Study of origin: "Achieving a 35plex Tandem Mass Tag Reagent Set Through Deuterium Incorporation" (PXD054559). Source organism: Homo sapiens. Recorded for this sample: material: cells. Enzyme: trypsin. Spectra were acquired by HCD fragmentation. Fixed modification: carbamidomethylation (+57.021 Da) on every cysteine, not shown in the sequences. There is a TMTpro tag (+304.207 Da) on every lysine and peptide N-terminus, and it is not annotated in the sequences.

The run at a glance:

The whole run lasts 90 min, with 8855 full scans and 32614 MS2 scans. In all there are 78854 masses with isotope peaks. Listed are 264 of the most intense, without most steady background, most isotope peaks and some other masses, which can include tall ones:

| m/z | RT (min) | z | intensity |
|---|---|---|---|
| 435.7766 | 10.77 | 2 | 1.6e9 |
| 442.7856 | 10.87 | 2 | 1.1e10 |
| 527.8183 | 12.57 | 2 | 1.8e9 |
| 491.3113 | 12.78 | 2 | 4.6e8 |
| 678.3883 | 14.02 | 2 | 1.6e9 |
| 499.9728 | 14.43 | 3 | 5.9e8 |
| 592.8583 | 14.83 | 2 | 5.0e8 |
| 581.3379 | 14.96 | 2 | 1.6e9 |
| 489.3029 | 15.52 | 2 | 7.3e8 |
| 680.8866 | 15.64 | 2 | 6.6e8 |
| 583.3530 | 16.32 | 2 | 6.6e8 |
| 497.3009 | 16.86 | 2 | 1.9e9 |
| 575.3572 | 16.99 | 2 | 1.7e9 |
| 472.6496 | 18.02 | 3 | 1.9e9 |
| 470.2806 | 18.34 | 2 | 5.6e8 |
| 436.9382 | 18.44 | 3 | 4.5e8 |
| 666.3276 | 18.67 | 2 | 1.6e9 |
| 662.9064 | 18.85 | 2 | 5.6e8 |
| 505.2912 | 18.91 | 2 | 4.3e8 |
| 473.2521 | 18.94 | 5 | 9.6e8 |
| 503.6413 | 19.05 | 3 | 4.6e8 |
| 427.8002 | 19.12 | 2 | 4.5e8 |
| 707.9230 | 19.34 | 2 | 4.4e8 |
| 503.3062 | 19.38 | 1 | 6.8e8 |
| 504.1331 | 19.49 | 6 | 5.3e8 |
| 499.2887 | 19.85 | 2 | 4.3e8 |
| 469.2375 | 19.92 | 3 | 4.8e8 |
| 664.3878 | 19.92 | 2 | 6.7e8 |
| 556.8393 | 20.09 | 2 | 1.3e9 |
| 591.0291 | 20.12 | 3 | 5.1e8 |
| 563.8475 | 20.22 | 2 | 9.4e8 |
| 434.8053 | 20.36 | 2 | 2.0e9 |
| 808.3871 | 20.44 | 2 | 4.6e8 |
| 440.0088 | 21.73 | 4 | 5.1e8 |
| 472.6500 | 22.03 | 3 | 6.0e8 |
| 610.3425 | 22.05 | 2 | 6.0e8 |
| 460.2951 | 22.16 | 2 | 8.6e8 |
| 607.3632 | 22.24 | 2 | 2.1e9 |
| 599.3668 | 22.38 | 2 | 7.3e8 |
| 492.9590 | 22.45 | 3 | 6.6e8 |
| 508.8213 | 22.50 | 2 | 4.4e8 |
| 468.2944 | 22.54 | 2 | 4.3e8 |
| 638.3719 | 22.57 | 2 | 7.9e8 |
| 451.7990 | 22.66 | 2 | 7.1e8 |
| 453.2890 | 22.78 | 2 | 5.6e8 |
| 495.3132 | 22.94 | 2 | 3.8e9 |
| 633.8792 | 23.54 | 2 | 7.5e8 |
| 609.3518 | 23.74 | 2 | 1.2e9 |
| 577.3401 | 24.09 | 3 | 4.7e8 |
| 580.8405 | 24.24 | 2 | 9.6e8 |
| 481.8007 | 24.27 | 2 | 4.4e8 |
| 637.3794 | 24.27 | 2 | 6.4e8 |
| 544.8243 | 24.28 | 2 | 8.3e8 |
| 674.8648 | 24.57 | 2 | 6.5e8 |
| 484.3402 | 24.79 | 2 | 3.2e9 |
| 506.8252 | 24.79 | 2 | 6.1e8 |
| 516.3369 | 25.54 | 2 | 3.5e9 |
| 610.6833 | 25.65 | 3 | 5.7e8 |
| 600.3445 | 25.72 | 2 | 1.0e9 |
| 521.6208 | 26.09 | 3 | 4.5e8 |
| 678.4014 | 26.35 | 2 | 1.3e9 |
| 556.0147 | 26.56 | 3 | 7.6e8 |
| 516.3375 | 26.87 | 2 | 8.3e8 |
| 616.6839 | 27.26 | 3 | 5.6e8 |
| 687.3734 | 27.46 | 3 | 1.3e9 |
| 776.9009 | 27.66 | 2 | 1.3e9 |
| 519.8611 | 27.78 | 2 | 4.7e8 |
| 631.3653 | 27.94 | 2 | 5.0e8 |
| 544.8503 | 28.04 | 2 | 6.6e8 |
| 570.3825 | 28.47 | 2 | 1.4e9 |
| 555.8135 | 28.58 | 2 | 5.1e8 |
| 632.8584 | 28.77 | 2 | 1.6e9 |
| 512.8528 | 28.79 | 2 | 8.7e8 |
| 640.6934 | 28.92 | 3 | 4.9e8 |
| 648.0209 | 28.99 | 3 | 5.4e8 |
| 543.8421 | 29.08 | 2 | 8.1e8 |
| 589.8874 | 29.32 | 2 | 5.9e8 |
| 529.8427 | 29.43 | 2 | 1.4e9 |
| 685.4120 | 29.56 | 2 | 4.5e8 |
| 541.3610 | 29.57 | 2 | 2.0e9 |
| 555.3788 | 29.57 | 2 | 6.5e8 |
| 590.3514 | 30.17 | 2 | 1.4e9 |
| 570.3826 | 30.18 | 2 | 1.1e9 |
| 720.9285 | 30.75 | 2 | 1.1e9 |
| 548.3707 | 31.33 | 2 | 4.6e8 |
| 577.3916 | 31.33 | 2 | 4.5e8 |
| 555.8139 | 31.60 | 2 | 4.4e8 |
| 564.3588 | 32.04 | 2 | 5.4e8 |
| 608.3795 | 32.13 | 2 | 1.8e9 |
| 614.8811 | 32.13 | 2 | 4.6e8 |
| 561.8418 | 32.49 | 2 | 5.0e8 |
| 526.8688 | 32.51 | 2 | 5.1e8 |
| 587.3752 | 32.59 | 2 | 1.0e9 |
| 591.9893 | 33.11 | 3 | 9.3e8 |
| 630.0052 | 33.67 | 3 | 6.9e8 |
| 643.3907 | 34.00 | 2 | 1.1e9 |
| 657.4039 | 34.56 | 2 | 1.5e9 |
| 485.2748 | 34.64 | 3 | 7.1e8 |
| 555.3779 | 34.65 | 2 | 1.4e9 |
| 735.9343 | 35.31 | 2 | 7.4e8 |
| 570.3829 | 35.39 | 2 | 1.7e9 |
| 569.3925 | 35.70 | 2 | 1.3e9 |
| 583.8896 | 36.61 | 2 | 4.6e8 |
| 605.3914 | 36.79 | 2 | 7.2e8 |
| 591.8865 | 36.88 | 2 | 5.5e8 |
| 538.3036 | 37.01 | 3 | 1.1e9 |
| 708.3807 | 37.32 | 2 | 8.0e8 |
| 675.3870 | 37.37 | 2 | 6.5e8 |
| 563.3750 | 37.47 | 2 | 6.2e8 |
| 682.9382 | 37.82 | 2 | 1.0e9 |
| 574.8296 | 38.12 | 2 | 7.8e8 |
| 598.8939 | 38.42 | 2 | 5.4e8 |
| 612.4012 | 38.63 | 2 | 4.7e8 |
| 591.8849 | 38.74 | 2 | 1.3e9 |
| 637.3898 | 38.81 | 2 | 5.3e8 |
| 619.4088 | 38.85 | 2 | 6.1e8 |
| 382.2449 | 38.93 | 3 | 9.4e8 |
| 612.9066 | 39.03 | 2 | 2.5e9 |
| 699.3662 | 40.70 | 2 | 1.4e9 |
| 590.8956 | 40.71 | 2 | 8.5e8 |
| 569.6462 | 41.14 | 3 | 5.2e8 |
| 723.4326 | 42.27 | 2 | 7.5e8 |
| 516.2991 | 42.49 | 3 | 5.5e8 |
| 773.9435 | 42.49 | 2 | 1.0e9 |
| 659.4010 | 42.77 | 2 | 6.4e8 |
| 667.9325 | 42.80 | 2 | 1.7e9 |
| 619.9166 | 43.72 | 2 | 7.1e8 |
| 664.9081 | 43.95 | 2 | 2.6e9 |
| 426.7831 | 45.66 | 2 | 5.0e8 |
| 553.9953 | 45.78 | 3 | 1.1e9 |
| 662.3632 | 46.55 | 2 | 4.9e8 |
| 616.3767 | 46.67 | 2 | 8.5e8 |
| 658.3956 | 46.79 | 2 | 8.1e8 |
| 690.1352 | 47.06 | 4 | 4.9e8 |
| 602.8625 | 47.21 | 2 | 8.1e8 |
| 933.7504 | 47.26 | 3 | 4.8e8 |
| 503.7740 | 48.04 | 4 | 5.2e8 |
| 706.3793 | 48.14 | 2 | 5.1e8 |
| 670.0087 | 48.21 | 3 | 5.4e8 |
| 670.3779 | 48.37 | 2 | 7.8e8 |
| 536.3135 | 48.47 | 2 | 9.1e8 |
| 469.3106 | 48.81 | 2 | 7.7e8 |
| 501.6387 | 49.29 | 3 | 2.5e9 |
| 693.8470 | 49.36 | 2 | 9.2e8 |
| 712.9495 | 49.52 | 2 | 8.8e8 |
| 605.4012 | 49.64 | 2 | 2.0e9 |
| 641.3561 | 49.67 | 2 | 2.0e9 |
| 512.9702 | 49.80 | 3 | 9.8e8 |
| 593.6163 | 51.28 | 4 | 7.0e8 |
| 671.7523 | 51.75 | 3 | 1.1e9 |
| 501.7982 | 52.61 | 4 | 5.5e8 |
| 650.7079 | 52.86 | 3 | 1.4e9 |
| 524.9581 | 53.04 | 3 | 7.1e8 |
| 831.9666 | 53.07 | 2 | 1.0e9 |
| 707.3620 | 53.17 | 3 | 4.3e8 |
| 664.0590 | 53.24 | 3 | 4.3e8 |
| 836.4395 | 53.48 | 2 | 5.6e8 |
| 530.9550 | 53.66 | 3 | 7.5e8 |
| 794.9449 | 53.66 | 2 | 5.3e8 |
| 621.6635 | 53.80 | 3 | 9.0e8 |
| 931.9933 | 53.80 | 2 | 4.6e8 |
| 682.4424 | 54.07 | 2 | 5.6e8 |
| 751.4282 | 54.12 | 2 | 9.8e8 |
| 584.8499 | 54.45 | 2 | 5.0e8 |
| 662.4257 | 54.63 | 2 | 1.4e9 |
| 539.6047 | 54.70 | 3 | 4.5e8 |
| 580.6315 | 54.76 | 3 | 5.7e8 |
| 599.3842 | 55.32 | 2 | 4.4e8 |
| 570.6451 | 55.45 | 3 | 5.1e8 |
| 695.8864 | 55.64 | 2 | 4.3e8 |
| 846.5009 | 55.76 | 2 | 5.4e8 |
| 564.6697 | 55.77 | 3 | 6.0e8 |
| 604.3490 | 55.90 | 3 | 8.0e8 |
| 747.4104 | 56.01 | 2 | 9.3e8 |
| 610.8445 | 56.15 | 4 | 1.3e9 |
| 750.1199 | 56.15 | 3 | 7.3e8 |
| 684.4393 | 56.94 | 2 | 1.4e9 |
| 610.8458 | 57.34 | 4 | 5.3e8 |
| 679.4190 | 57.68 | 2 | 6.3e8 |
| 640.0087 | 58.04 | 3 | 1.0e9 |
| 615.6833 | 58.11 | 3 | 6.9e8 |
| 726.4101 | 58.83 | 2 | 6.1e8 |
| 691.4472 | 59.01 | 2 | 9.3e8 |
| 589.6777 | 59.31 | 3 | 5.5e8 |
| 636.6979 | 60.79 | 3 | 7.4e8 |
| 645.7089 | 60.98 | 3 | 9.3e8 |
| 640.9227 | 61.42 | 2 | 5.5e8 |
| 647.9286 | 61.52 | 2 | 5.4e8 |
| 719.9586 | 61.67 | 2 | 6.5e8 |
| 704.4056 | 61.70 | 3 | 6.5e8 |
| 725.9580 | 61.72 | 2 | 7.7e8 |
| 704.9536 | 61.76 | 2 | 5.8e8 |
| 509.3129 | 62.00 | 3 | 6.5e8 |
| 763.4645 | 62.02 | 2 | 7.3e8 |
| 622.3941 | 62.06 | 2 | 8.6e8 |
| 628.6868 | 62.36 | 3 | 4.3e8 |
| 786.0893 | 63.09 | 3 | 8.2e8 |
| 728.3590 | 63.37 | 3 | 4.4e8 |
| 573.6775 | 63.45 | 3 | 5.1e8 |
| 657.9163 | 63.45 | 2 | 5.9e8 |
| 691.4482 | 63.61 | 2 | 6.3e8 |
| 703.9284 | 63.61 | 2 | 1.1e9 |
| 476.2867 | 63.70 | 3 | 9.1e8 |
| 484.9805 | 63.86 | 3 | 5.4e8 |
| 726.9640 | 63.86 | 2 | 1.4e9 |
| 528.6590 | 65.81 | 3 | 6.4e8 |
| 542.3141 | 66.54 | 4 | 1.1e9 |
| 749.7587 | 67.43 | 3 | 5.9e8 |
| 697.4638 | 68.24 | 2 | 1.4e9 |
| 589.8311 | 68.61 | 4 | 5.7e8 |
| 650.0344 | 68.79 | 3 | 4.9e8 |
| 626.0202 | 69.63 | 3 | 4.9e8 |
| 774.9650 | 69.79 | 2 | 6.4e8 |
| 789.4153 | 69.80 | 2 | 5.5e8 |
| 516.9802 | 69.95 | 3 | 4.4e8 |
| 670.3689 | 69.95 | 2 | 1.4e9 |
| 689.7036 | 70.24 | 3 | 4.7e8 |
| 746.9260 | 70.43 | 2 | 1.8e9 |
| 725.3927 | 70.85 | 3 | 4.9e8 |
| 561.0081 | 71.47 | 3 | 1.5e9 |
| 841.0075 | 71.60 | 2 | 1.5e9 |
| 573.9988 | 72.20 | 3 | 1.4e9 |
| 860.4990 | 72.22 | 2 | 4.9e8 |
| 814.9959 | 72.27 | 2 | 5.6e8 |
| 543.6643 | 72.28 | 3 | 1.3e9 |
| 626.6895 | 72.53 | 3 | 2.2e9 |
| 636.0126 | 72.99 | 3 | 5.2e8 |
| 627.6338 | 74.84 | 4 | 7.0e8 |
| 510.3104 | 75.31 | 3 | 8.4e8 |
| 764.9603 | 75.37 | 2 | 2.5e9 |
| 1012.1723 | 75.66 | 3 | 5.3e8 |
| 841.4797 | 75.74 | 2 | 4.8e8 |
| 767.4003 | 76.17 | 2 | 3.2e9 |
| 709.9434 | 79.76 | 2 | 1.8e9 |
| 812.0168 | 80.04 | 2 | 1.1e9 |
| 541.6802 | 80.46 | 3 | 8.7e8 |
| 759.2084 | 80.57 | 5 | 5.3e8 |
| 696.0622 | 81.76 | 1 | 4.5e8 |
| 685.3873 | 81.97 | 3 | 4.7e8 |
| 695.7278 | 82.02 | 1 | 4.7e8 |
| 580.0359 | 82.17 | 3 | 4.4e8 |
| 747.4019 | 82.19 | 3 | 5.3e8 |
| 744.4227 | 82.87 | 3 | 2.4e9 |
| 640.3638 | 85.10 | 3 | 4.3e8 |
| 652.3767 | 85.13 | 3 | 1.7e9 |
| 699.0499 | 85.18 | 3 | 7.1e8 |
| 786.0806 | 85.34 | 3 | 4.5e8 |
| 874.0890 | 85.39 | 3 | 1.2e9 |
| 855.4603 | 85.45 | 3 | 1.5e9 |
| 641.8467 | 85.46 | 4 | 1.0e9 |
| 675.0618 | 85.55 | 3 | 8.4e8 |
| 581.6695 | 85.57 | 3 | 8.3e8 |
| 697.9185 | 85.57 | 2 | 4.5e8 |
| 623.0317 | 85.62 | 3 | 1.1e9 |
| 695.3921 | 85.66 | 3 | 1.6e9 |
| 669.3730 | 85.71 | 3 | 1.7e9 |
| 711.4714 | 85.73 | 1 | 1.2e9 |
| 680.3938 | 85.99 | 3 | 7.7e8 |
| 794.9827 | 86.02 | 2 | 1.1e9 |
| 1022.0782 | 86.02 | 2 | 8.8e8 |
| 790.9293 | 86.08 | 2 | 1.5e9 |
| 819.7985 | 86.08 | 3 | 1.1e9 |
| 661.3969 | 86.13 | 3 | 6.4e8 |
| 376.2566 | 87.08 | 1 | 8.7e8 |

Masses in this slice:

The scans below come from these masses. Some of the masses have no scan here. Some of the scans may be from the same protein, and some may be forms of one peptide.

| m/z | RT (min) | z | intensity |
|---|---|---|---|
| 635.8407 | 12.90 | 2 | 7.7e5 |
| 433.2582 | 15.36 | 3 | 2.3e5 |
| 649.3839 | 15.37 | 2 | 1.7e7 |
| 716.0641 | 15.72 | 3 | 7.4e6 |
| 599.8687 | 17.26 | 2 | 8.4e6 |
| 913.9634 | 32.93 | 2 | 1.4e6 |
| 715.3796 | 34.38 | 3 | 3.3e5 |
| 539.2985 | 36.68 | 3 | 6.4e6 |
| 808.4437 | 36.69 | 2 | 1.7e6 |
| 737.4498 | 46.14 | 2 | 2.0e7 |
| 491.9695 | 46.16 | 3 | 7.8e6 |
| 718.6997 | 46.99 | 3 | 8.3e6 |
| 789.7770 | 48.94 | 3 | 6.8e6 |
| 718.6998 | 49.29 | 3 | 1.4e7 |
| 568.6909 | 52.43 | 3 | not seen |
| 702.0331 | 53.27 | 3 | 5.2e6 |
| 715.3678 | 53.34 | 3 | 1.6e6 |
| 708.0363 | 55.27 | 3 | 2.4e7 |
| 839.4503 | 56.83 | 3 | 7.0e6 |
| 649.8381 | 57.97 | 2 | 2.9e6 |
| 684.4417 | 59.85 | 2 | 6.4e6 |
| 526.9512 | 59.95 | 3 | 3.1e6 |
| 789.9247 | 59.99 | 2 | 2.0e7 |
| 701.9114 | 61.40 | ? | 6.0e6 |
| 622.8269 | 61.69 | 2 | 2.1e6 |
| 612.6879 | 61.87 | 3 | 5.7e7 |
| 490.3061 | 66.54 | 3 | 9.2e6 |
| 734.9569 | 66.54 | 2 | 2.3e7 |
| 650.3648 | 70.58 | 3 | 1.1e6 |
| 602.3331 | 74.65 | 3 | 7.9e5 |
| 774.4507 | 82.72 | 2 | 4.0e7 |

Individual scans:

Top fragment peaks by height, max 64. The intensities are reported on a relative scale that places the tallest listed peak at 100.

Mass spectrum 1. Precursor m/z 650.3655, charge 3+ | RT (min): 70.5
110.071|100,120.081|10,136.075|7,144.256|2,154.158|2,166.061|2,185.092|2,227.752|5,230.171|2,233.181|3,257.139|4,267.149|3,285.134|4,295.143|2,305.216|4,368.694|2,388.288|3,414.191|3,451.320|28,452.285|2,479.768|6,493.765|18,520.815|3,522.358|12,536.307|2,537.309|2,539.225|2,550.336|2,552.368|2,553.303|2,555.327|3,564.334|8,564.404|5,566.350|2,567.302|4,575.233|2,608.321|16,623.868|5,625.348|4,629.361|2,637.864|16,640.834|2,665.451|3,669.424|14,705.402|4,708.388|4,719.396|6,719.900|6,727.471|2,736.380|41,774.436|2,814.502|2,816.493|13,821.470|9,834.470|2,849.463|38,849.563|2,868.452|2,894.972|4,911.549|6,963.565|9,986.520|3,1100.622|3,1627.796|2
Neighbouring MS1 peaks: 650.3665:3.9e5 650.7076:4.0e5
Call: TSDQIHFFFAK
Probability: 99%
Labelled peaks:
- 110.071: Imm-H
- 736.380: b4
- 849.463: b5
- 451.320: y1
- 493.765: b6++
- 608.321: b3
- 669.424: y3
- 816.493: y4
- 522.358: y2
- 120.081: Imm-F
- 963.565: y5
- 821.470: a5
- 719.900: y9-H2O++
- 567.302: b7++
- 257.139: internal HF-CO
- 305.216: whole tag
- 285.134: internal HF
- 708.388: a4
- 1100.622: y6
- 986.520: b6
- 267.149: internal FF-CO
- 640.834: b8++
- 295.143: internal FF

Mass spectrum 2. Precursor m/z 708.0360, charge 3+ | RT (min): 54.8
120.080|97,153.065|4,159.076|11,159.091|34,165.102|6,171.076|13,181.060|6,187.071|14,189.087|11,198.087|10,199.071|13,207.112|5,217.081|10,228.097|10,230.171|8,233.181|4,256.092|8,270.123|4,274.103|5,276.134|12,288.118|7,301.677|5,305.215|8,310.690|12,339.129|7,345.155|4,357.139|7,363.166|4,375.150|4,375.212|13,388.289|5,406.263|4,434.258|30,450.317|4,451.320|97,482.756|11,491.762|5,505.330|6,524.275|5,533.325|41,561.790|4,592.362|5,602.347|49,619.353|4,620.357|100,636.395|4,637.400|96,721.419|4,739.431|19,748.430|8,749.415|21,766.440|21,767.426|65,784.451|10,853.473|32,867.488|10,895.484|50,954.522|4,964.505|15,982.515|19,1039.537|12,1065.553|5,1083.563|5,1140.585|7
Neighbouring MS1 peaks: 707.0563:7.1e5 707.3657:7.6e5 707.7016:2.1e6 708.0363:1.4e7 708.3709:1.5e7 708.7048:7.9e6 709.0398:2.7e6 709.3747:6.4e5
Call: EVSFQSTGESEWK
Probability: 99%
Labelled peaks:
- 620.357: b3
- 451.320: y1
- 120.080: Imm-F
- 637.400: y2
- 767.426: b4
- 895.484: b5
- 602.347: b3-H2O
- 533.325: b2
- 159.091: Imm-W
- 853.473: y4
- 434.258: b1
- 766.440: y3
- 749.415: b4-H2O
- 982.515: b6
- 739.431: a4
- 964.505: b6-H2O
- 187.071: internal GE
- 171.076: internal ST-H2O
- 199.071: internal ES-H2O
- 375.212: y3-NH3++
- 310.690: y2-NH3++
- 1039.537: y6
- 276.134: internal FQ
- 482.756: y5-H2O++
- 189.087: internal ST
- 159.076: internal TG
- 217.081: internal ES
- 867.488: a5
- 305.215: whole tag
- 256.092: internal GES-H2O
- 748.430: y3-H2O
- 1140.585: b8
- 288.118: internal TGE
- 505.330: a2
- 274.103: internal GES
- 491.762: y5++
- 1065.553: b7-H2O
- 592.362: a3
- 1083.563: b7
- 375.150: internal STGE
- 561.790: y7-H2O++
- 954.522: a6
- 345.155: internal SFQ-H2O
- 363.166: internal SFQ
- 406.263: a1

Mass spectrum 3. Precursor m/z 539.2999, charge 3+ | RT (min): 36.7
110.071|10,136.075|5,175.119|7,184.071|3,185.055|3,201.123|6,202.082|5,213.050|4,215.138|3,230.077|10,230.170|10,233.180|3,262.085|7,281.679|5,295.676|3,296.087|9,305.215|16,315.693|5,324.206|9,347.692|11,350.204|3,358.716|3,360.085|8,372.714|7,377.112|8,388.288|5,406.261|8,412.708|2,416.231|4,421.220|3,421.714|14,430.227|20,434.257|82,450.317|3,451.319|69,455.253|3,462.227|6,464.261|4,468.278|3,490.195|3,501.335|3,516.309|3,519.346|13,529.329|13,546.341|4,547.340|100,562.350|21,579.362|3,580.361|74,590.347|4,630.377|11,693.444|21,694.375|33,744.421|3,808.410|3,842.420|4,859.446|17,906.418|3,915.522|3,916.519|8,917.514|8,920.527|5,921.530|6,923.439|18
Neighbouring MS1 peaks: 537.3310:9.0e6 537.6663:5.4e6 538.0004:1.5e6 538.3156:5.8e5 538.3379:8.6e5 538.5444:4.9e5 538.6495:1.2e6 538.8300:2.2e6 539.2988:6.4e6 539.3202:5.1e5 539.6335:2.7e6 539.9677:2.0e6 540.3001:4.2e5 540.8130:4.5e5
Call: EIM[+15.9949]NDLEK
Probability: 99%
Labelled peaks:
- 547.340: b2
- 434.257: b1
- 580.361: y2
- 451.319: y1
- 694.375: b3
- 562.350: y2-H2O
- 693.444: y3
- 923.439: b5
- 859.446: b5-CH4SO
- 305.215: whole tag
- 519.346: a2
- 529.329: b2-H2O
- 630.377: b3-CH4SO
- 230.077: internal ND
- 406.261: a1
- 377.112: internal M[+15.9949]ND
- 262.085: internal M[+15.9949]N
- 202.082: internal ND-CO
- 281.679: y2-H2O++
- 744.421: b4-CH4SO
- 490.195: internal IM[+15.9949]ND
- 906.418: b5-NH3
- 808.410: b4

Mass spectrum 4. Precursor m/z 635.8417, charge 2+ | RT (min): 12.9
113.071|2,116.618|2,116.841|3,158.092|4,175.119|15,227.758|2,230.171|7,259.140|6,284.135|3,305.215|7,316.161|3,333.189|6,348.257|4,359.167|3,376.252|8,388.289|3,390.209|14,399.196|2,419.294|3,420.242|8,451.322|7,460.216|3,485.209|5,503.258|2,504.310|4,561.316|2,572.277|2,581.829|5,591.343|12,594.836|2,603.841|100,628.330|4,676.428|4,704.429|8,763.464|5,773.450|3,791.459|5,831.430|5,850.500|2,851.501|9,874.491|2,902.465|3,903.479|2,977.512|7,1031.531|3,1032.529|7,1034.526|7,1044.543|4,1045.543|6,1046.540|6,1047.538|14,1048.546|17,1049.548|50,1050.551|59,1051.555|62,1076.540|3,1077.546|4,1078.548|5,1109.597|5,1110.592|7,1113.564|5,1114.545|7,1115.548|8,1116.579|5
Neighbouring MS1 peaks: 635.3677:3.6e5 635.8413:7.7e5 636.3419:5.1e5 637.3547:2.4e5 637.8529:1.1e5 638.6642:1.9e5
Call: AQSLSM[+15.9949]GTR
Probability: 99%
Labelled peaks:
- 603.841: parent-CH4SO++
- 175.119: y1
- 591.343: b3
- 376.252: b1
- 704.429: b4
- 305.215: whole tag
- 977.512: b7-H2O
- 333.189: y3
- 259.140: y2-NH3
- 763.464: a5
- 1078.548: b8-H2O
- 791.459: b5
- 831.430: y8-CH4SO
- 676.428: a4
- 504.310: b2
- 158.092: y1-NH3
- 348.257: a1
- 773.450: b5-H2O
- 316.161: y3-NH3
- 284.135: y5++
- 503.258: y5-CH4SO
- 874.491: b6-CH4SO

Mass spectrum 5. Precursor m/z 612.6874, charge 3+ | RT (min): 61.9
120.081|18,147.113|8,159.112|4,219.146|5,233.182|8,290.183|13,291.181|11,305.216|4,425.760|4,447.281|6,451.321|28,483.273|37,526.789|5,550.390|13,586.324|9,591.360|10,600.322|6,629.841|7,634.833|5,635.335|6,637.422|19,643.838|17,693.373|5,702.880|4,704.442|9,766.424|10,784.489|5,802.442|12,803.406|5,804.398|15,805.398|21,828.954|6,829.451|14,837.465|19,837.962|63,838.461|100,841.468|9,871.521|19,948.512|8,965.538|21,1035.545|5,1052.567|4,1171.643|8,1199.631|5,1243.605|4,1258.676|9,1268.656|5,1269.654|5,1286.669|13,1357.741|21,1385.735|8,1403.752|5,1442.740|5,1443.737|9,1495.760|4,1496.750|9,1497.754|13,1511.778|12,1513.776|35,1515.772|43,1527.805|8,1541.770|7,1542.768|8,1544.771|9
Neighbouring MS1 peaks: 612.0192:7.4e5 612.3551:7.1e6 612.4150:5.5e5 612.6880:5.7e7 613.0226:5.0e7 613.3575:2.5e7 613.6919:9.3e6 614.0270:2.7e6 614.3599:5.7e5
Call: FRIEDSFSVK
Probability: 99%
Labelled peaks:
- 483.273: b5++
- 451.321: y1
- 1357.741: a9
- 965.538: b5
- 637.422: y3
- 871.521: y5
- 120.081: Imm-F
- 643.838: b8++
- 550.390: y2
- 1286.669: b8
- 591.360: b2-NH3
- 1258.676: a8
- 704.442: b3-NH3
- 1385.735: b9
- 948.512: b5-NH3
- 1171.643: a7
- 600.322: b7++
- 635.335: b8-H2O++ iso1
- 634.833: b8-H2O++
- 784.489: y4
- 1269.654: b8-NH3
- 1035.545: b6-NH3
- 526.789: b6++
- 693.373: b9++
- 1268.656: b8-H2O
- 1199.631: b7
- 305.216: whole tag
- 1052.567: b6
- 425.760: b4++

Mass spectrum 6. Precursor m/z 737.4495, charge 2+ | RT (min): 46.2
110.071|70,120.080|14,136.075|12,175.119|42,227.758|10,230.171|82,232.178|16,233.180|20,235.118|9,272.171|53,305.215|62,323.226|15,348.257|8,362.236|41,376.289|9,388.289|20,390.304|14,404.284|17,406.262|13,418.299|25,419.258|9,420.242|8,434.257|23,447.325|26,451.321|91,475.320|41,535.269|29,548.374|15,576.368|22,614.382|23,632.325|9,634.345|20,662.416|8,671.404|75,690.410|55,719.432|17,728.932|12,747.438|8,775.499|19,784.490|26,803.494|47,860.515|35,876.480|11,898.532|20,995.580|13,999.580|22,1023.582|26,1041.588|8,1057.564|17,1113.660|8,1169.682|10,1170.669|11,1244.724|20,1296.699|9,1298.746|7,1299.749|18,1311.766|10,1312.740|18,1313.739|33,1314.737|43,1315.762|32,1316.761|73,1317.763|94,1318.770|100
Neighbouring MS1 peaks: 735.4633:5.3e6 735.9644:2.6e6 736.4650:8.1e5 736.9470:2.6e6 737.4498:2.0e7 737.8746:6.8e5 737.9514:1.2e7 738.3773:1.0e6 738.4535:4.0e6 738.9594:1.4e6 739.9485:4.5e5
Call: GITNLGYK
Probability: 99%
Labelled peaks:
- 451.321: y1
- 671.404: y3
- 305.215: whole tag
- 690.410: b4
- 803.494: b5
- 362.236: b1
- 475.320: b2
- 860.515: b6
- 447.325: a2
- 1023.582: b7
- 784.490: y4
- 614.382: y2
- 576.368: b3
- 999.580: y6
- 898.532: y5
- 775.499: a5
- 548.374: a3
- 995.580: a7
- 728.932: parent-NH3++
- 136.075: Imm-Y
- 662.416: a4

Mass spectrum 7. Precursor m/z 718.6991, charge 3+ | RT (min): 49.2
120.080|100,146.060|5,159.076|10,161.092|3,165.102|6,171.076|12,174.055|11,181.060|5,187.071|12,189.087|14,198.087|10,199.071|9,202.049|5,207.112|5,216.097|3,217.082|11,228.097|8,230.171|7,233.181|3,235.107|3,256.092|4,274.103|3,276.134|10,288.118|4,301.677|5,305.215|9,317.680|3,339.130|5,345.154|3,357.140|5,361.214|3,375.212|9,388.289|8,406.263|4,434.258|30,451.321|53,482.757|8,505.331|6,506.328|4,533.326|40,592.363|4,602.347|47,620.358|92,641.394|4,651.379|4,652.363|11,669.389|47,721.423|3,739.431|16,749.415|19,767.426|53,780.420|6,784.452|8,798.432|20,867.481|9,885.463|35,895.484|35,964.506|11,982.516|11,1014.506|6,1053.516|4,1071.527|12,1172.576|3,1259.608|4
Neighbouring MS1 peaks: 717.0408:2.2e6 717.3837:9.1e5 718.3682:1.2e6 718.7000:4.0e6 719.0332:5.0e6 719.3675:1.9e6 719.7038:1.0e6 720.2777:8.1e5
Relative to scan 2, the neutral mass is about 31.99 Da heavier. The peaks in common include that scan's b1, b2, b3, b4, b5, b6 and y1. Shifted by that mass: scan 2's y2 to 669.389, y3 to 798.432, y4 to 885.463, y6 to 1071.527.
Call: EVSFQSTGESEW[+31.9898]K
Probability: 90%
Labelled peaks:
- 120.080: Imm-F
- 620.358: b3
- 767.426: b4
- 451.321: y1
- 602.347: b3-H2O
- 669.389: y2
- 533.326: b2
- 895.484: b5
- 885.463: y4
- 434.258: b1
- 798.432: y3
- 749.415: b4-H2O
- 739.431: a4
- 189.087: internal ST
- 1071.527: y6
- 171.076: internal ST-H2O
- 187.071: internal GE
- 982.516: b6
- 652.363: y2-NH3
- 217.082: internal ES
- 964.506: b6-H2O
- 276.134: internal FQ
- 159.076: internal TG
- 198.087: internal QS-H2O
- 305.215: whole tag
- 199.071: internal ES-H2O
- 505.331: a2
- 780.420: y3-H2O
- 1014.506: y5
- 207.112: internal SF-CO
- 288.118: internal TGE
- 256.092: internal GES-H2O
- 592.363: a3
- 406.263: a1
- 1053.516: y6-H2O
- 651.379: y2-H2O
- 1259.608: y8
- 274.103: internal GES
- 235.107: internal SF
- 1172.576: y7
- 161.092: internal ST-CO
- 216.097: internal QS

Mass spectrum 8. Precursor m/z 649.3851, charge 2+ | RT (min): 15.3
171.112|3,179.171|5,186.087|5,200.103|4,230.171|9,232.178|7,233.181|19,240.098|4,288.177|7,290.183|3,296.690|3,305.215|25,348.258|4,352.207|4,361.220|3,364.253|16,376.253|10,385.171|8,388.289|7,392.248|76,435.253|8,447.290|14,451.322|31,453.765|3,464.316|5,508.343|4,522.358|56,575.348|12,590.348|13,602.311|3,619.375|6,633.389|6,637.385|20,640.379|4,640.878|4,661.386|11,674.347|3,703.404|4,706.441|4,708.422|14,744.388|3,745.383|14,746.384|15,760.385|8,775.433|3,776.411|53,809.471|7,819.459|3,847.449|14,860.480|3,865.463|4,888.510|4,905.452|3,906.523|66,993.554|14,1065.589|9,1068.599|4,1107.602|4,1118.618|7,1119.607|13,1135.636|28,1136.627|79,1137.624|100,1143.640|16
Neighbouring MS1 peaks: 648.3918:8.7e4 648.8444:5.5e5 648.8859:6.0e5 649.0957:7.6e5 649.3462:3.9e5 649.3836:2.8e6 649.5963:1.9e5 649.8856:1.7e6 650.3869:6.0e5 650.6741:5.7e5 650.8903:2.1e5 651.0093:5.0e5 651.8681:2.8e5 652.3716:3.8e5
Call: SPTADAK
Probability: 99%
Labelled peaks:
- 392.248: b1
- 906.523: y6
- 522.358: y2
- 776.411: b5
- 451.322: y1
- 305.215: whole tag
- 637.385: y3
- 364.253: a1
- 847.449: b6
- 708.422: y4
- 590.348: b3
- 661.386: b4
- 385.171: internal PTAD
- 809.471: y5
- 619.375: y3-H2O
- 633.389: a4
- 640.878: parent-NH3++
- 640.379: parent-H2O++
- 888.510: y6-H2O
- 819.459: a6
- 453.765: y6++

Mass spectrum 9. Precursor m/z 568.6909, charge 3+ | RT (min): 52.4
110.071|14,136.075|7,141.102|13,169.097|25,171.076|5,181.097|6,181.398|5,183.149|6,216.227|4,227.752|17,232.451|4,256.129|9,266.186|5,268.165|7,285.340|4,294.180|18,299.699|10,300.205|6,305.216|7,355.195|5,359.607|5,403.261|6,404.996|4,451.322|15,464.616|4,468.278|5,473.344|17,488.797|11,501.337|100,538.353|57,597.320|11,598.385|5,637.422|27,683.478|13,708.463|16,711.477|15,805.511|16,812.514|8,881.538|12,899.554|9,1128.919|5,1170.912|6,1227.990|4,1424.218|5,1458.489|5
Call: PVPITSPAVSK
Probability: 99%
Labelled peaks:
- 501.337: b2
- 538.353: y2
- 637.422: y3
- 169.097: internal PA
- 473.344: a2
- 805.511: y5
- 708.463: y4
- 451.322: y1
- 711.477: b4
- 141.102: internal PA-CO
- 683.478: a4
- 881.538: b6-H2O
- 899.554: b6
- 256.129: internal SPA
- 812.514: b5
- 268.165: internal PAV
- 305.216: whole tag
- 403.261: y5++
- 598.385: b3

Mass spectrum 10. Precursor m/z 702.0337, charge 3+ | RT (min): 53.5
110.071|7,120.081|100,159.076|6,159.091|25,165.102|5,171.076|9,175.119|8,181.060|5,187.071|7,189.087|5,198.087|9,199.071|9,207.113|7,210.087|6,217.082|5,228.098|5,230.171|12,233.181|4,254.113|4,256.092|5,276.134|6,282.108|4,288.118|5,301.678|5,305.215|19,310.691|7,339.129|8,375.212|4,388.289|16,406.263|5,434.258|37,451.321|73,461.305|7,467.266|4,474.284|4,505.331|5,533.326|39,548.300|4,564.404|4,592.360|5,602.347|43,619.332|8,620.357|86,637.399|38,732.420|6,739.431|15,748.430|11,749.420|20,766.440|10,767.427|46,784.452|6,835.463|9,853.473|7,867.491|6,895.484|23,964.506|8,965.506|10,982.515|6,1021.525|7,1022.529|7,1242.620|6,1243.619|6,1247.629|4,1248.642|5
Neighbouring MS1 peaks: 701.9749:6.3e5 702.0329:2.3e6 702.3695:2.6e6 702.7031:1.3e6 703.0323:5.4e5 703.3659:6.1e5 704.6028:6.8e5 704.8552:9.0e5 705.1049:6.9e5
Call: no confident match

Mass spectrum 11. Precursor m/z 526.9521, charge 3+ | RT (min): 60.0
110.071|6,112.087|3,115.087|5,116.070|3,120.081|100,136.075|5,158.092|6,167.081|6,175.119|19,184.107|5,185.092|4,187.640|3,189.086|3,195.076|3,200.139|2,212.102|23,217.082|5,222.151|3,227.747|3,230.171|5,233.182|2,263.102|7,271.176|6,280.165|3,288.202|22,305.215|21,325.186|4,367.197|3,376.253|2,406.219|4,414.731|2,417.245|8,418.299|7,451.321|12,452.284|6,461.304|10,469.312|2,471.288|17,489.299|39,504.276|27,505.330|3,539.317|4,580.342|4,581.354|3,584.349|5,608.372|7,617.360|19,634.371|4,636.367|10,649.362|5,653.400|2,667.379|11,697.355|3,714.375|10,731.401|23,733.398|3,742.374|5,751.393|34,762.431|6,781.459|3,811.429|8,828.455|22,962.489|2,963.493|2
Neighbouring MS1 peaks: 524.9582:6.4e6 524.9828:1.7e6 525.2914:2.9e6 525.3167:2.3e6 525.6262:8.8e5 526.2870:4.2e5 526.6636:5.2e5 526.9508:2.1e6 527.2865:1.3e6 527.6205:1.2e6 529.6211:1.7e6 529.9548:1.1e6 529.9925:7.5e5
Call: PSFDPNLSELR
Probability: 99%
Labelled peaks:
- 120.081: Imm-F
- 489.299: b2
- 751.393: b4
- 504.276: y4
- 212.102: internal PN
- 731.401: y6
- 288.202: y2
- 828.455: y7
- 305.215: whole tag
- 617.360: y5
- 175.119: y1
- 471.288: b2-H2O
- 461.304: a2
- 714.375: y6-NH3
- 636.367: b3
- 417.245: y3
- 811.429: y7-NH3
- 263.102: internal FD
- 608.372: a3
- 158.092: y1-NH3
- 271.176: y2-NH3
- 217.082: internal SE
- 184.107: internal PN-CO
- 325.186: internal PNL
- 406.219: y7-NH3++
- 189.086: internal SE-CO
- 112.087: Imm-R-NH3
- 963.493: b6 iso1
- 414.731: y7++
- 962.489: b6

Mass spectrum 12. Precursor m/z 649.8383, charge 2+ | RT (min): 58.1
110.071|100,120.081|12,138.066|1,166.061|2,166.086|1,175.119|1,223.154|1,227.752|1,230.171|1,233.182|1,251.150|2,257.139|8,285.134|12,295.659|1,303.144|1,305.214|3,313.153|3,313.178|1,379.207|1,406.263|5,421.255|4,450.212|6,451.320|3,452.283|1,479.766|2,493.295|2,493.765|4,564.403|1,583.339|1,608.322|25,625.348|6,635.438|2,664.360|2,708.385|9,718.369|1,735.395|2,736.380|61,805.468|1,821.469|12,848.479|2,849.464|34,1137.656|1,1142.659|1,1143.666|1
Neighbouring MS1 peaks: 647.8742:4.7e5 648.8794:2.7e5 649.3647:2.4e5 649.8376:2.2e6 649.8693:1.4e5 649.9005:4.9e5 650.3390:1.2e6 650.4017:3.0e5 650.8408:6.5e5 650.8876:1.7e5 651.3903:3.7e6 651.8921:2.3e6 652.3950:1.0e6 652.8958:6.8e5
Compared with scan 1, the neutral mass is about 650.41 Da lighter. The peaks in common include that scan's b3, b4, b5 and b6++. Moved by the same mass: that scan's y4 to 166.086 (y1 here), y5 to 313.153 (y2 here), y6 to 450.212 (y3 here).
Call: TSDQIHFF
Probability: 99%
Labelled peaks:
- 110.071: Imm-H
- 736.380: b4
- 849.464: b5
- 608.322: b3
- 285.134: internal HF
- 120.081: Imm-F
- 821.469: a5
- 708.385: a4
- 257.139: internal HF-CO
- 450.212: y3
- 406.263: b1
- 493.765: b6++
- 313.153: y2
- 305.214: whole tag
- 493.295: b2
- 251.150: internal IH
- 379.207: internal QIH
- 223.154: internal IH-CO
- 166.086: y1
- 718.369: b4-H2O

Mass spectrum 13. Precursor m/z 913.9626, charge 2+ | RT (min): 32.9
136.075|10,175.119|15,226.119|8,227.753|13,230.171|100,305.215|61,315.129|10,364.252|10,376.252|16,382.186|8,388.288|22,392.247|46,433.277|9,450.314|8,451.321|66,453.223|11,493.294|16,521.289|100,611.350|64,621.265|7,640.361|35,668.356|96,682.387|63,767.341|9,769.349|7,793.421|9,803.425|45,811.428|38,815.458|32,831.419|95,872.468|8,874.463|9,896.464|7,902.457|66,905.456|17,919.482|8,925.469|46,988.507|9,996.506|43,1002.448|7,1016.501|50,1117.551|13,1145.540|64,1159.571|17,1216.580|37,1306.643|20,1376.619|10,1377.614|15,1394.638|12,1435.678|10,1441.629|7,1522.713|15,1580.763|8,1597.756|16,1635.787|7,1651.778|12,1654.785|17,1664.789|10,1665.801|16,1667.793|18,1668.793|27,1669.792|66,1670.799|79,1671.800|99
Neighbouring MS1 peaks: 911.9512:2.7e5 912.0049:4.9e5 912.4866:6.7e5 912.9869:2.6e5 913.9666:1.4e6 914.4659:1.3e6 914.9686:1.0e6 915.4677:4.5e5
Call: SEFYANEACK
Probability: 99%
Labelled peaks:
- 521.289: b2
- 668.356: b3
- 831.419: b4
- 451.321: y1
- 902.457: b5
- 611.350: y2
- 1145.540: b7
- 682.387: y3
- 305.215: whole tag
- 1016.501: b6
- 925.469: y5
- 392.247: b1
- 803.425: a4
- 996.506: y6
- 811.428: y4
- 1216.580: b8
- 640.361: a3
- 1306.643: y8
- 905.456: parent-NH3++
- 1159.571: y7
- 493.294: a2
- 1377.614: b9 iso1
- 1117.551: a7
- 1376.619: b9
- 315.129: internal ANE
- 1435.678: y9
- 364.252: a1
- 136.075: Imm-Y
- 874.463: a5
- 988.507: a6
- 793.421: y4-H2O

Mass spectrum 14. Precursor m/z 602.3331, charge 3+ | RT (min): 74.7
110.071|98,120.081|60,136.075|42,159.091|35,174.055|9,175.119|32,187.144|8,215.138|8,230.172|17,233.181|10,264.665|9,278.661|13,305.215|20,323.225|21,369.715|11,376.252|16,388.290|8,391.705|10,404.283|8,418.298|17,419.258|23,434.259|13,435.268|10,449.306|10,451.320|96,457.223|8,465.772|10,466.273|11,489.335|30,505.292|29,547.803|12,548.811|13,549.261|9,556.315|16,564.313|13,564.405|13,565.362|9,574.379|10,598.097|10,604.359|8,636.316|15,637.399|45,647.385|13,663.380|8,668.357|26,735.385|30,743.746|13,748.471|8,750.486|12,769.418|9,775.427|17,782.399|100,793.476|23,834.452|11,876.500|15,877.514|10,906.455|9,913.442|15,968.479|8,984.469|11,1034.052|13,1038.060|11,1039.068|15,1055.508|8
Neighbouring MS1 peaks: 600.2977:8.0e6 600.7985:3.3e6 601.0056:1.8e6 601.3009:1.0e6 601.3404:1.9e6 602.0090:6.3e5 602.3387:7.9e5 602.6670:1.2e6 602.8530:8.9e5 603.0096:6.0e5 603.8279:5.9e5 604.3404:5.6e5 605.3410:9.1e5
Call: EAYNMAALWK
Probability: 99%
Labelled peaks:
- 782.399: b4
- 451.320: y1
- 637.399: y2
- 136.075: Imm-Y
- 159.091: Imm-W
- 505.292: b2
- 668.357: b3
- 305.215: whole tag
- 913.442: b5
- 434.259: b1
- 750.486: y3
- 984.469: b6
- 1055.508: b7

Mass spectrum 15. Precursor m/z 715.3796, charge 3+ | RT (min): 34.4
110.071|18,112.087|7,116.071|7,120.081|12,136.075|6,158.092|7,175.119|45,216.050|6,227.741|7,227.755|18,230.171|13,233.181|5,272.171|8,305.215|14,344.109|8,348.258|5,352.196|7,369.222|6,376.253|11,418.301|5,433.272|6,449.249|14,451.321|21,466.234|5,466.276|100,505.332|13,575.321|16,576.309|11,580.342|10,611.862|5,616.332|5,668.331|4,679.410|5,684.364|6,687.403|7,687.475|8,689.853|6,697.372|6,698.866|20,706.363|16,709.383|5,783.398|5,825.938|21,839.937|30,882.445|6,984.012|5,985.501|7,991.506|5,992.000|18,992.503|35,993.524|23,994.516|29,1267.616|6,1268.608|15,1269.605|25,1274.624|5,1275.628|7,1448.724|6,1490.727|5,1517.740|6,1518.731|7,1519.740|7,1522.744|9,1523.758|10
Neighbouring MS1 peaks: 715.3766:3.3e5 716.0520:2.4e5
Call: AGFVSGGDRPLTSEPPPR
Probability: 90%
Labelled peaks:
- 466.276: y4
- 175.119: y1
- 839.937: b14++
- 993.524: y9
- 575.321: y10++
- 449.249: y4-NH3
- 305.215: whole tag
- 120.081: Imm-F
- 576.309: b9++
- 376.253: b1
- 580.342: b3
- 272.171: y2
- 158.092: y1-NH3
- 112.087: Imm-R-NH3
- 352.196: y3-NH3
- 1448.724: y14-NH3
- 369.222: y3
- 689.853: y13++
- 433.272: b2
- 783.398: y7
- 679.410: b4
- 348.258: a1
- 709.383: parent-H2O+++

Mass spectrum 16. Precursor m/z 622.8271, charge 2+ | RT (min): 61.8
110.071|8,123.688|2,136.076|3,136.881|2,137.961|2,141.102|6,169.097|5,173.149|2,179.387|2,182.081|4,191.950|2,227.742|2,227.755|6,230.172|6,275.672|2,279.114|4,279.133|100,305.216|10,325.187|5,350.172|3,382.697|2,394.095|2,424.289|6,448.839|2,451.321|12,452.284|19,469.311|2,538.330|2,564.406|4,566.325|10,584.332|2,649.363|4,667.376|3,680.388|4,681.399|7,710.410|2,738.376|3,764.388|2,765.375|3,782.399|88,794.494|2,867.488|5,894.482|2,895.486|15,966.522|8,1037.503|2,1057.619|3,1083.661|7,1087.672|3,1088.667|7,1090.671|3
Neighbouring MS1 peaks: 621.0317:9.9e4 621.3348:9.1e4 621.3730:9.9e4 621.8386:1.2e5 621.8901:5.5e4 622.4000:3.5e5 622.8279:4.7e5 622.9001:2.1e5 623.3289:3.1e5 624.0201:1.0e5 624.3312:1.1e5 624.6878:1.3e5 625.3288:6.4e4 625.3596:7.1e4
Call: FNTDIAPY
Probability: 99%
Labelled peaks:
- 279.133: y2
- 782.399: b4
- 452.284: b1
- 895.486: b5
- 566.325: b2
- 305.216: whole tag
- 966.522: b6
- 141.102: internal AP-CO
- 424.289: a1
- 169.097: internal AP
- 867.488: a5
- 182.081: y1
- 649.363: b3-H2O
- 136.076: Imm-Y
- 350.172: y3
- 765.375: b4-NH3
- 667.376: b3
- 538.330: a2
- 764.388: b4-H2O

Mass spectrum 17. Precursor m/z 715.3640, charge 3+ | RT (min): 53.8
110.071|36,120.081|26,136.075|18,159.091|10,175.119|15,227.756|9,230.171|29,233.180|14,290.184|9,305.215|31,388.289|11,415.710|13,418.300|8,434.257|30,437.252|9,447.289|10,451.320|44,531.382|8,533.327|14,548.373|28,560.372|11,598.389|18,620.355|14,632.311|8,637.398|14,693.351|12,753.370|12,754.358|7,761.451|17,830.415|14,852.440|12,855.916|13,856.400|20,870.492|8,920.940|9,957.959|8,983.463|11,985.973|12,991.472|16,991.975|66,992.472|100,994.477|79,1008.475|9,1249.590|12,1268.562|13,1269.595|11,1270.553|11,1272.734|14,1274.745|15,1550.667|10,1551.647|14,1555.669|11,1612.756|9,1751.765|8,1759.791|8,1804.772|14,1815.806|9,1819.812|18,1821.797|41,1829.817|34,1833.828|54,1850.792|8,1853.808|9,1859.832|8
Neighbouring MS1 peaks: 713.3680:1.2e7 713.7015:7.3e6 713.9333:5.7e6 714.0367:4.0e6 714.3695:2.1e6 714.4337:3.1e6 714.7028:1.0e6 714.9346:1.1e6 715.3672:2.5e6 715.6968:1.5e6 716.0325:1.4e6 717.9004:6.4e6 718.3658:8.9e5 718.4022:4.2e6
Against scan 2, this peptide measures about 21.98 Da heavier. The peaks in common include that scan's b1, b2, b3, y1 and y2.
Call: EVSFQSTGESEWK + a sodium ion in place of a proton (+21.982 Da) (site open)
Probability: 90%
Labelled peaks:
- 451.320: y1
- 305.215: whole tag
- 434.257: b1
- 120.081: Imm-F
- 620.355: b3
- 533.327: b2
- 637.398: y2
- 855.916: y12++
- 1249.590: y8
- 159.091: Imm-W
- 754.358: y10-NH3++

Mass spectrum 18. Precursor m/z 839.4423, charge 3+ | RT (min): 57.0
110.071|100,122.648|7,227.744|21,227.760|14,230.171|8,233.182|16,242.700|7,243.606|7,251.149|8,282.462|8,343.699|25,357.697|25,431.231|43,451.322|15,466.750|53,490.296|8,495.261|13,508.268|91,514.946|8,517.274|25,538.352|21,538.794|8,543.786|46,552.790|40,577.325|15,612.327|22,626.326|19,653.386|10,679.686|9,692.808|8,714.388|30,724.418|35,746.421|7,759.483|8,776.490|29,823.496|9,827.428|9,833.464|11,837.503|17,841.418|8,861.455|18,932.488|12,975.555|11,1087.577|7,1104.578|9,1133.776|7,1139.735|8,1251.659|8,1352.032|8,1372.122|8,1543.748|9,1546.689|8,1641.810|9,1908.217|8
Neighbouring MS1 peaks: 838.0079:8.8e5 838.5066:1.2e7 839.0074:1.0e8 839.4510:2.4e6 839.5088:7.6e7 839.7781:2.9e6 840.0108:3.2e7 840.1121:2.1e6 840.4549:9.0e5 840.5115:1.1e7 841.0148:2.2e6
Call: ANSHFATAFYQHLADSK
Probability: 99%
Labelled peaks:
- 110.071: Imm-H
- 508.268: b7-H2O++
- 466.750: b6++
- 543.786: b8-H2O++
- 431.231: b5++
- 552.790: b8++
- 724.418: y4
- 714.388: b4
- 517.274: b7++
- 357.697: b4++
- 538.352: y2
- 626.326: b9++
- 861.455: b5
- 837.503: y5
- 451.322: y1
- 577.325: b3
- 932.488: b6
- 833.464: a5
- 653.386: y3
- 1104.578: b8
- 1251.659: b9
- 490.296: b2
- 251.149: internal HL

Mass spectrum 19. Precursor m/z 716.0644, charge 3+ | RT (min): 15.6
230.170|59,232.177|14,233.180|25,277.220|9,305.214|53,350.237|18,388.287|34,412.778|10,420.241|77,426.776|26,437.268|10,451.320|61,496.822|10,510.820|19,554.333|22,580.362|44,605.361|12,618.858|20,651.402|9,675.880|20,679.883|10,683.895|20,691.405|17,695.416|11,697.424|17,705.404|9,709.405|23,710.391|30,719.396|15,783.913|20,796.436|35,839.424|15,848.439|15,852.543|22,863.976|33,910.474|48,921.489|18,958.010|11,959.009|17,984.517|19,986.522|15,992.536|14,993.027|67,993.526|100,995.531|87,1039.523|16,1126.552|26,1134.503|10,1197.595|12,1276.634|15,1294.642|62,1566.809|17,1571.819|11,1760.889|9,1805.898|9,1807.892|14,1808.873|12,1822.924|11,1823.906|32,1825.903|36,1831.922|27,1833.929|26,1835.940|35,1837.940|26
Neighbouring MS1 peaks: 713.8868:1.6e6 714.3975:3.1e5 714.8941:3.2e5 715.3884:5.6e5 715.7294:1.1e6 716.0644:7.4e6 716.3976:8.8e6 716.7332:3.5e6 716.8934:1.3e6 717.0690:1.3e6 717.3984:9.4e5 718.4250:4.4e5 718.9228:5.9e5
Call: DKPASENSEEK
Probability: 99%
Labelled peaks:
- 420.241: b1
- 1294.642: y9
- 451.320: y1
- 305.214: whole tag
- 910.474: y5
- 580.362: y2
- 796.436: y4
- 863.976: y10++
- 710.391: parent-NH3+++
- 1126.552: y7
- 426.776: b2++
- 709.405: y3
- 554.333: b5++
- 852.543: b2
- 675.880: b7++
- 783.913: b9++
- 618.858: b6++
- 510.820: b4++
- 1039.523: y6
- 1276.634: y9-H2O
- 719.396: b8++
- 839.424: b10-H2O++
- 848.439: b10++
- 1197.595: y8

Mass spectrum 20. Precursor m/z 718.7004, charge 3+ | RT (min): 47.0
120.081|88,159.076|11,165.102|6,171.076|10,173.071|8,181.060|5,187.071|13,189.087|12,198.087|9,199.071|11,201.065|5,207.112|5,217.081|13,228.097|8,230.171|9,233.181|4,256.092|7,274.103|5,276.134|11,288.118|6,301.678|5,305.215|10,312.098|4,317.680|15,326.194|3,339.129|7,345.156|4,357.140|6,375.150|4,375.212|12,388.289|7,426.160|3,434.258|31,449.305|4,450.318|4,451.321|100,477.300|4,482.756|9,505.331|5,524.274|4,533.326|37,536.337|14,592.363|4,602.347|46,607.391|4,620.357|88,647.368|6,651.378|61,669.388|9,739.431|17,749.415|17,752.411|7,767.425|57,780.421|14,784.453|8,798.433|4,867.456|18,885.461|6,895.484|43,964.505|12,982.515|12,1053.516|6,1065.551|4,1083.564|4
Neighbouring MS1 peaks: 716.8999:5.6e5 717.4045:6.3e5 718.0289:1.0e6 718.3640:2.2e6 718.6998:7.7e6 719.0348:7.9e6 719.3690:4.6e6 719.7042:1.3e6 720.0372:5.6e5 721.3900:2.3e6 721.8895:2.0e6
The same precursor as scan 7, but 2 min earlier. Shared peaks include that scan's b3, b4, b5, b6, y1, y2, y3 and y4.
Call: EVSFQSTGESEW[+31.9898]K
Probability: 90%
Labelled peaks:
- 451.321: y1
- 620.357: b3
- 120.081: Imm-F
- 651.378: y2-H2O
- 767.425: b4
- 602.347: b3-H2O
- 895.484: b5
- 533.326: b2
- 434.258: b1
- 867.456: y4-H2O
- 749.415: b4-H2O
- 739.431: a4
- 780.421: y3-H2O
- 187.071: internal GE
- 217.081: internal ES
- 964.505: b6-H2O
- 982.515: b6
- 189.087: internal ST
- 276.134: internal FQ
- 199.071: internal ES-H2O
- 159.076: internal TG
- 171.076: internal ST-H2O
- 305.215: whole tag
- 669.388: y2
- 256.092: internal GES-H2O
- 1053.516: y6-H2O
- 885.461: y4
- 288.118: internal TGE
- 505.331: a2
- 274.103: internal GES
- 375.150: internal STGE
- 592.363: a3
- 1065.551: b7-H2O
- 1083.564: b7
- 798.433: y3

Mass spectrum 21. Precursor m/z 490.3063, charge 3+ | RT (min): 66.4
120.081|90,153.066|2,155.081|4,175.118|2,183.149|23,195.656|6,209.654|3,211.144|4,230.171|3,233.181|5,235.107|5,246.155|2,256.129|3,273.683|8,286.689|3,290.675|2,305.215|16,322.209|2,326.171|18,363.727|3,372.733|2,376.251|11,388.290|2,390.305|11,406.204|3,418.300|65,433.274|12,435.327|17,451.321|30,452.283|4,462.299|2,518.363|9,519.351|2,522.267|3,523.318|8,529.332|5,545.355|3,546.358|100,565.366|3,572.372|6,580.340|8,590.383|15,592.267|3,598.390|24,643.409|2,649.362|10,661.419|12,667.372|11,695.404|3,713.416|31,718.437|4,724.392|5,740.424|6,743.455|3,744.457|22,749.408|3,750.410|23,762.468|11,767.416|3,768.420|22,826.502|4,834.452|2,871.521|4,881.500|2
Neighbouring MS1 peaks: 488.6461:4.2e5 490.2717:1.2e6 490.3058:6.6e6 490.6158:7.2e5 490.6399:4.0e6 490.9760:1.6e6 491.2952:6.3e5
Call: LQPLDFK
Probability: 99%
Labelled peaks:
- 546.358: b2
- 120.081: Imm-F
- 418.300: b1
- 713.416: y3
- 451.321: y1
- 598.390: y2
- 183.149: internal PL-CO
- 326.171: internal PLD
- 305.215: whole tag
- 390.305: a1
- 518.363: a2
- 529.332: b2-NH3
- 211.144: internal PL
- 826.502: y4
- 871.521: b5
- 695.404: y3-H2O
- 643.409: b3

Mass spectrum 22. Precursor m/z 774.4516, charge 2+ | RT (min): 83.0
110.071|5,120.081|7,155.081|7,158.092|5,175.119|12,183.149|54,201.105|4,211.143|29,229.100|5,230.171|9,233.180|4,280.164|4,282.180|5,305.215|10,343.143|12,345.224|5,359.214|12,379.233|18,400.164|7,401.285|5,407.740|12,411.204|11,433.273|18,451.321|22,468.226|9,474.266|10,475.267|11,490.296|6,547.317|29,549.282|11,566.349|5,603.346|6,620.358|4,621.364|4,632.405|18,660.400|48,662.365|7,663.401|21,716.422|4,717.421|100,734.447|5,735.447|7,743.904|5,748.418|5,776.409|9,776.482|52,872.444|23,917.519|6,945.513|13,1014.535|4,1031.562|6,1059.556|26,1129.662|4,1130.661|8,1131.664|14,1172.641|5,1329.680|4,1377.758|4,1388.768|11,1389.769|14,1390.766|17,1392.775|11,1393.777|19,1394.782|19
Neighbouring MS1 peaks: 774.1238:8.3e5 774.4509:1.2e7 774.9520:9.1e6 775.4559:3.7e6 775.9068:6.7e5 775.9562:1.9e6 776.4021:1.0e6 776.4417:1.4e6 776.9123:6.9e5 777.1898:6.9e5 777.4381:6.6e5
Call: DSLIIIDELGR
Probability: 45%
Lower-ranked matches: AGNLGGGVVTIER with an M+1 precursor, probability 30%
More than one peptide fits the precursor and some of the fragments.
Labelled peaks under the best match:
- 175.119: y1
- 474.266: y4
- 305.215: whole tag
- 158.092: y1-NH3
- 345.224: y3
- 620.358: b3

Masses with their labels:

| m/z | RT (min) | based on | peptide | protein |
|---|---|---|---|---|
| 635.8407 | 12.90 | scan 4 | AQSLSM[+15.9949]GTR | AASS |
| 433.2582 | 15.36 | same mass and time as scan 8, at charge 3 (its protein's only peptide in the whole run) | SPTADAK | LAD1 (rests on one peptide) |
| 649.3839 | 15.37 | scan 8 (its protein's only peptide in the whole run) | SPTADAK | LAD1 (rests on one peptide) |
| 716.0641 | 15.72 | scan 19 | DKPASENSEEK | ARID1A |
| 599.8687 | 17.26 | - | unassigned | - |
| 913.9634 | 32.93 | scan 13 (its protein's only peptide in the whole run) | SEFYANEACK | ACOT1 (or a close relative) (rests on one peptide) |
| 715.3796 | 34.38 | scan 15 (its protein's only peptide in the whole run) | AGFVSGGDRPLTSEPPPR | MSANTD7 (rests on one peptide) |
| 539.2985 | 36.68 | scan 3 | EIM[+15.9949]NDLEK | MSH2 |
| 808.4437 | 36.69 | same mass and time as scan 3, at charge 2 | EIM[+15.9949]NDLEK | MSH2 |
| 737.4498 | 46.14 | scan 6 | GITNLGYK | AASS |
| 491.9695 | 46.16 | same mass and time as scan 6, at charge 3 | GITNLGYK | AASS |
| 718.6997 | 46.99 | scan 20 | EVSFQSTGESEW[+31.9898]K | C1QBP |
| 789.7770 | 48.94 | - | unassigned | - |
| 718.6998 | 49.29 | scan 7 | EVSFQSTGESEW[+31.9898]K | C1QBP |
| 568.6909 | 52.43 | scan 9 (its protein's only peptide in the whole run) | PVPITSPAVSK | PDLIM5 (rests on one peptide) |
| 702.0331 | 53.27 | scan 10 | unassigned | - |
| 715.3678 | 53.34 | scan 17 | EVSFQSTGESEWK and a sodium ion in place of a proton (+21.982 Da), position not fixed by the fragments | C1QBP |
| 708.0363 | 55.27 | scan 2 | EVSFQSTGESEWK | C1QBP |
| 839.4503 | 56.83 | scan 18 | ANSHFATAFYQHLADSK | SERPINC1 of Bos taurus, a contaminant |
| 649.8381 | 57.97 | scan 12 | TSDQIHFF | SERPINC1 of Bos taurus, a contaminant |
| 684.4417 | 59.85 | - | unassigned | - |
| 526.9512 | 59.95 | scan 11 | PSFDPNLSELR | MSH2 |
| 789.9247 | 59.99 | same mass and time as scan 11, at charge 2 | PSFDPNLSELR | MSH2 |
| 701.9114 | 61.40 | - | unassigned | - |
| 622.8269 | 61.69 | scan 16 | FNTDIAPY | AASS |
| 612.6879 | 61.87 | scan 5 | FRIEDSFSVK | SERPINC1 of Bos taurus, a contaminant |
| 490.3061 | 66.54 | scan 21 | LQPLDFK | SERPINC1 of Bos taurus, a contaminant |
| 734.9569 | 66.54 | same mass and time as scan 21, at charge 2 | LQPLDFK | SERPINC1 of Bos taurus, a contaminant |
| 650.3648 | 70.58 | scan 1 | TSDQIHFFFAK | SERPINC1 of Bos taurus, a contaminant |
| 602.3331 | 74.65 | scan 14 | EAYNMAALWK | PDHA1 |
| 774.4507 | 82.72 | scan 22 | DSLIIIDELGR (only a guess) | MSH2, if the peptide is right |

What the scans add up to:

- Scans 1, 5, 12, 18 and 21: 5 peptides of Antithrombin-III (SERPINC1, P41361, Bos taurus), a common contaminant. These scans cover residues 87-103, 148-158, 203-209 and 356-365 of its 465 residues.
- Scans 3 and 11: 2 peptides of DNA mismatch repair protein Msh2 (MSH2, P43246). These scans cover residues 472-490 of its 934 residues. Scan 22 may belong here too.
- Scans 4, 6 and 16: 3 peptides of Alpha-aminoadipic semialdehyde synthase, mitochondrial (AASS, Q9UDR5). These scans cover residues 49-56, 295-302 and 472-480 of its 926 residues.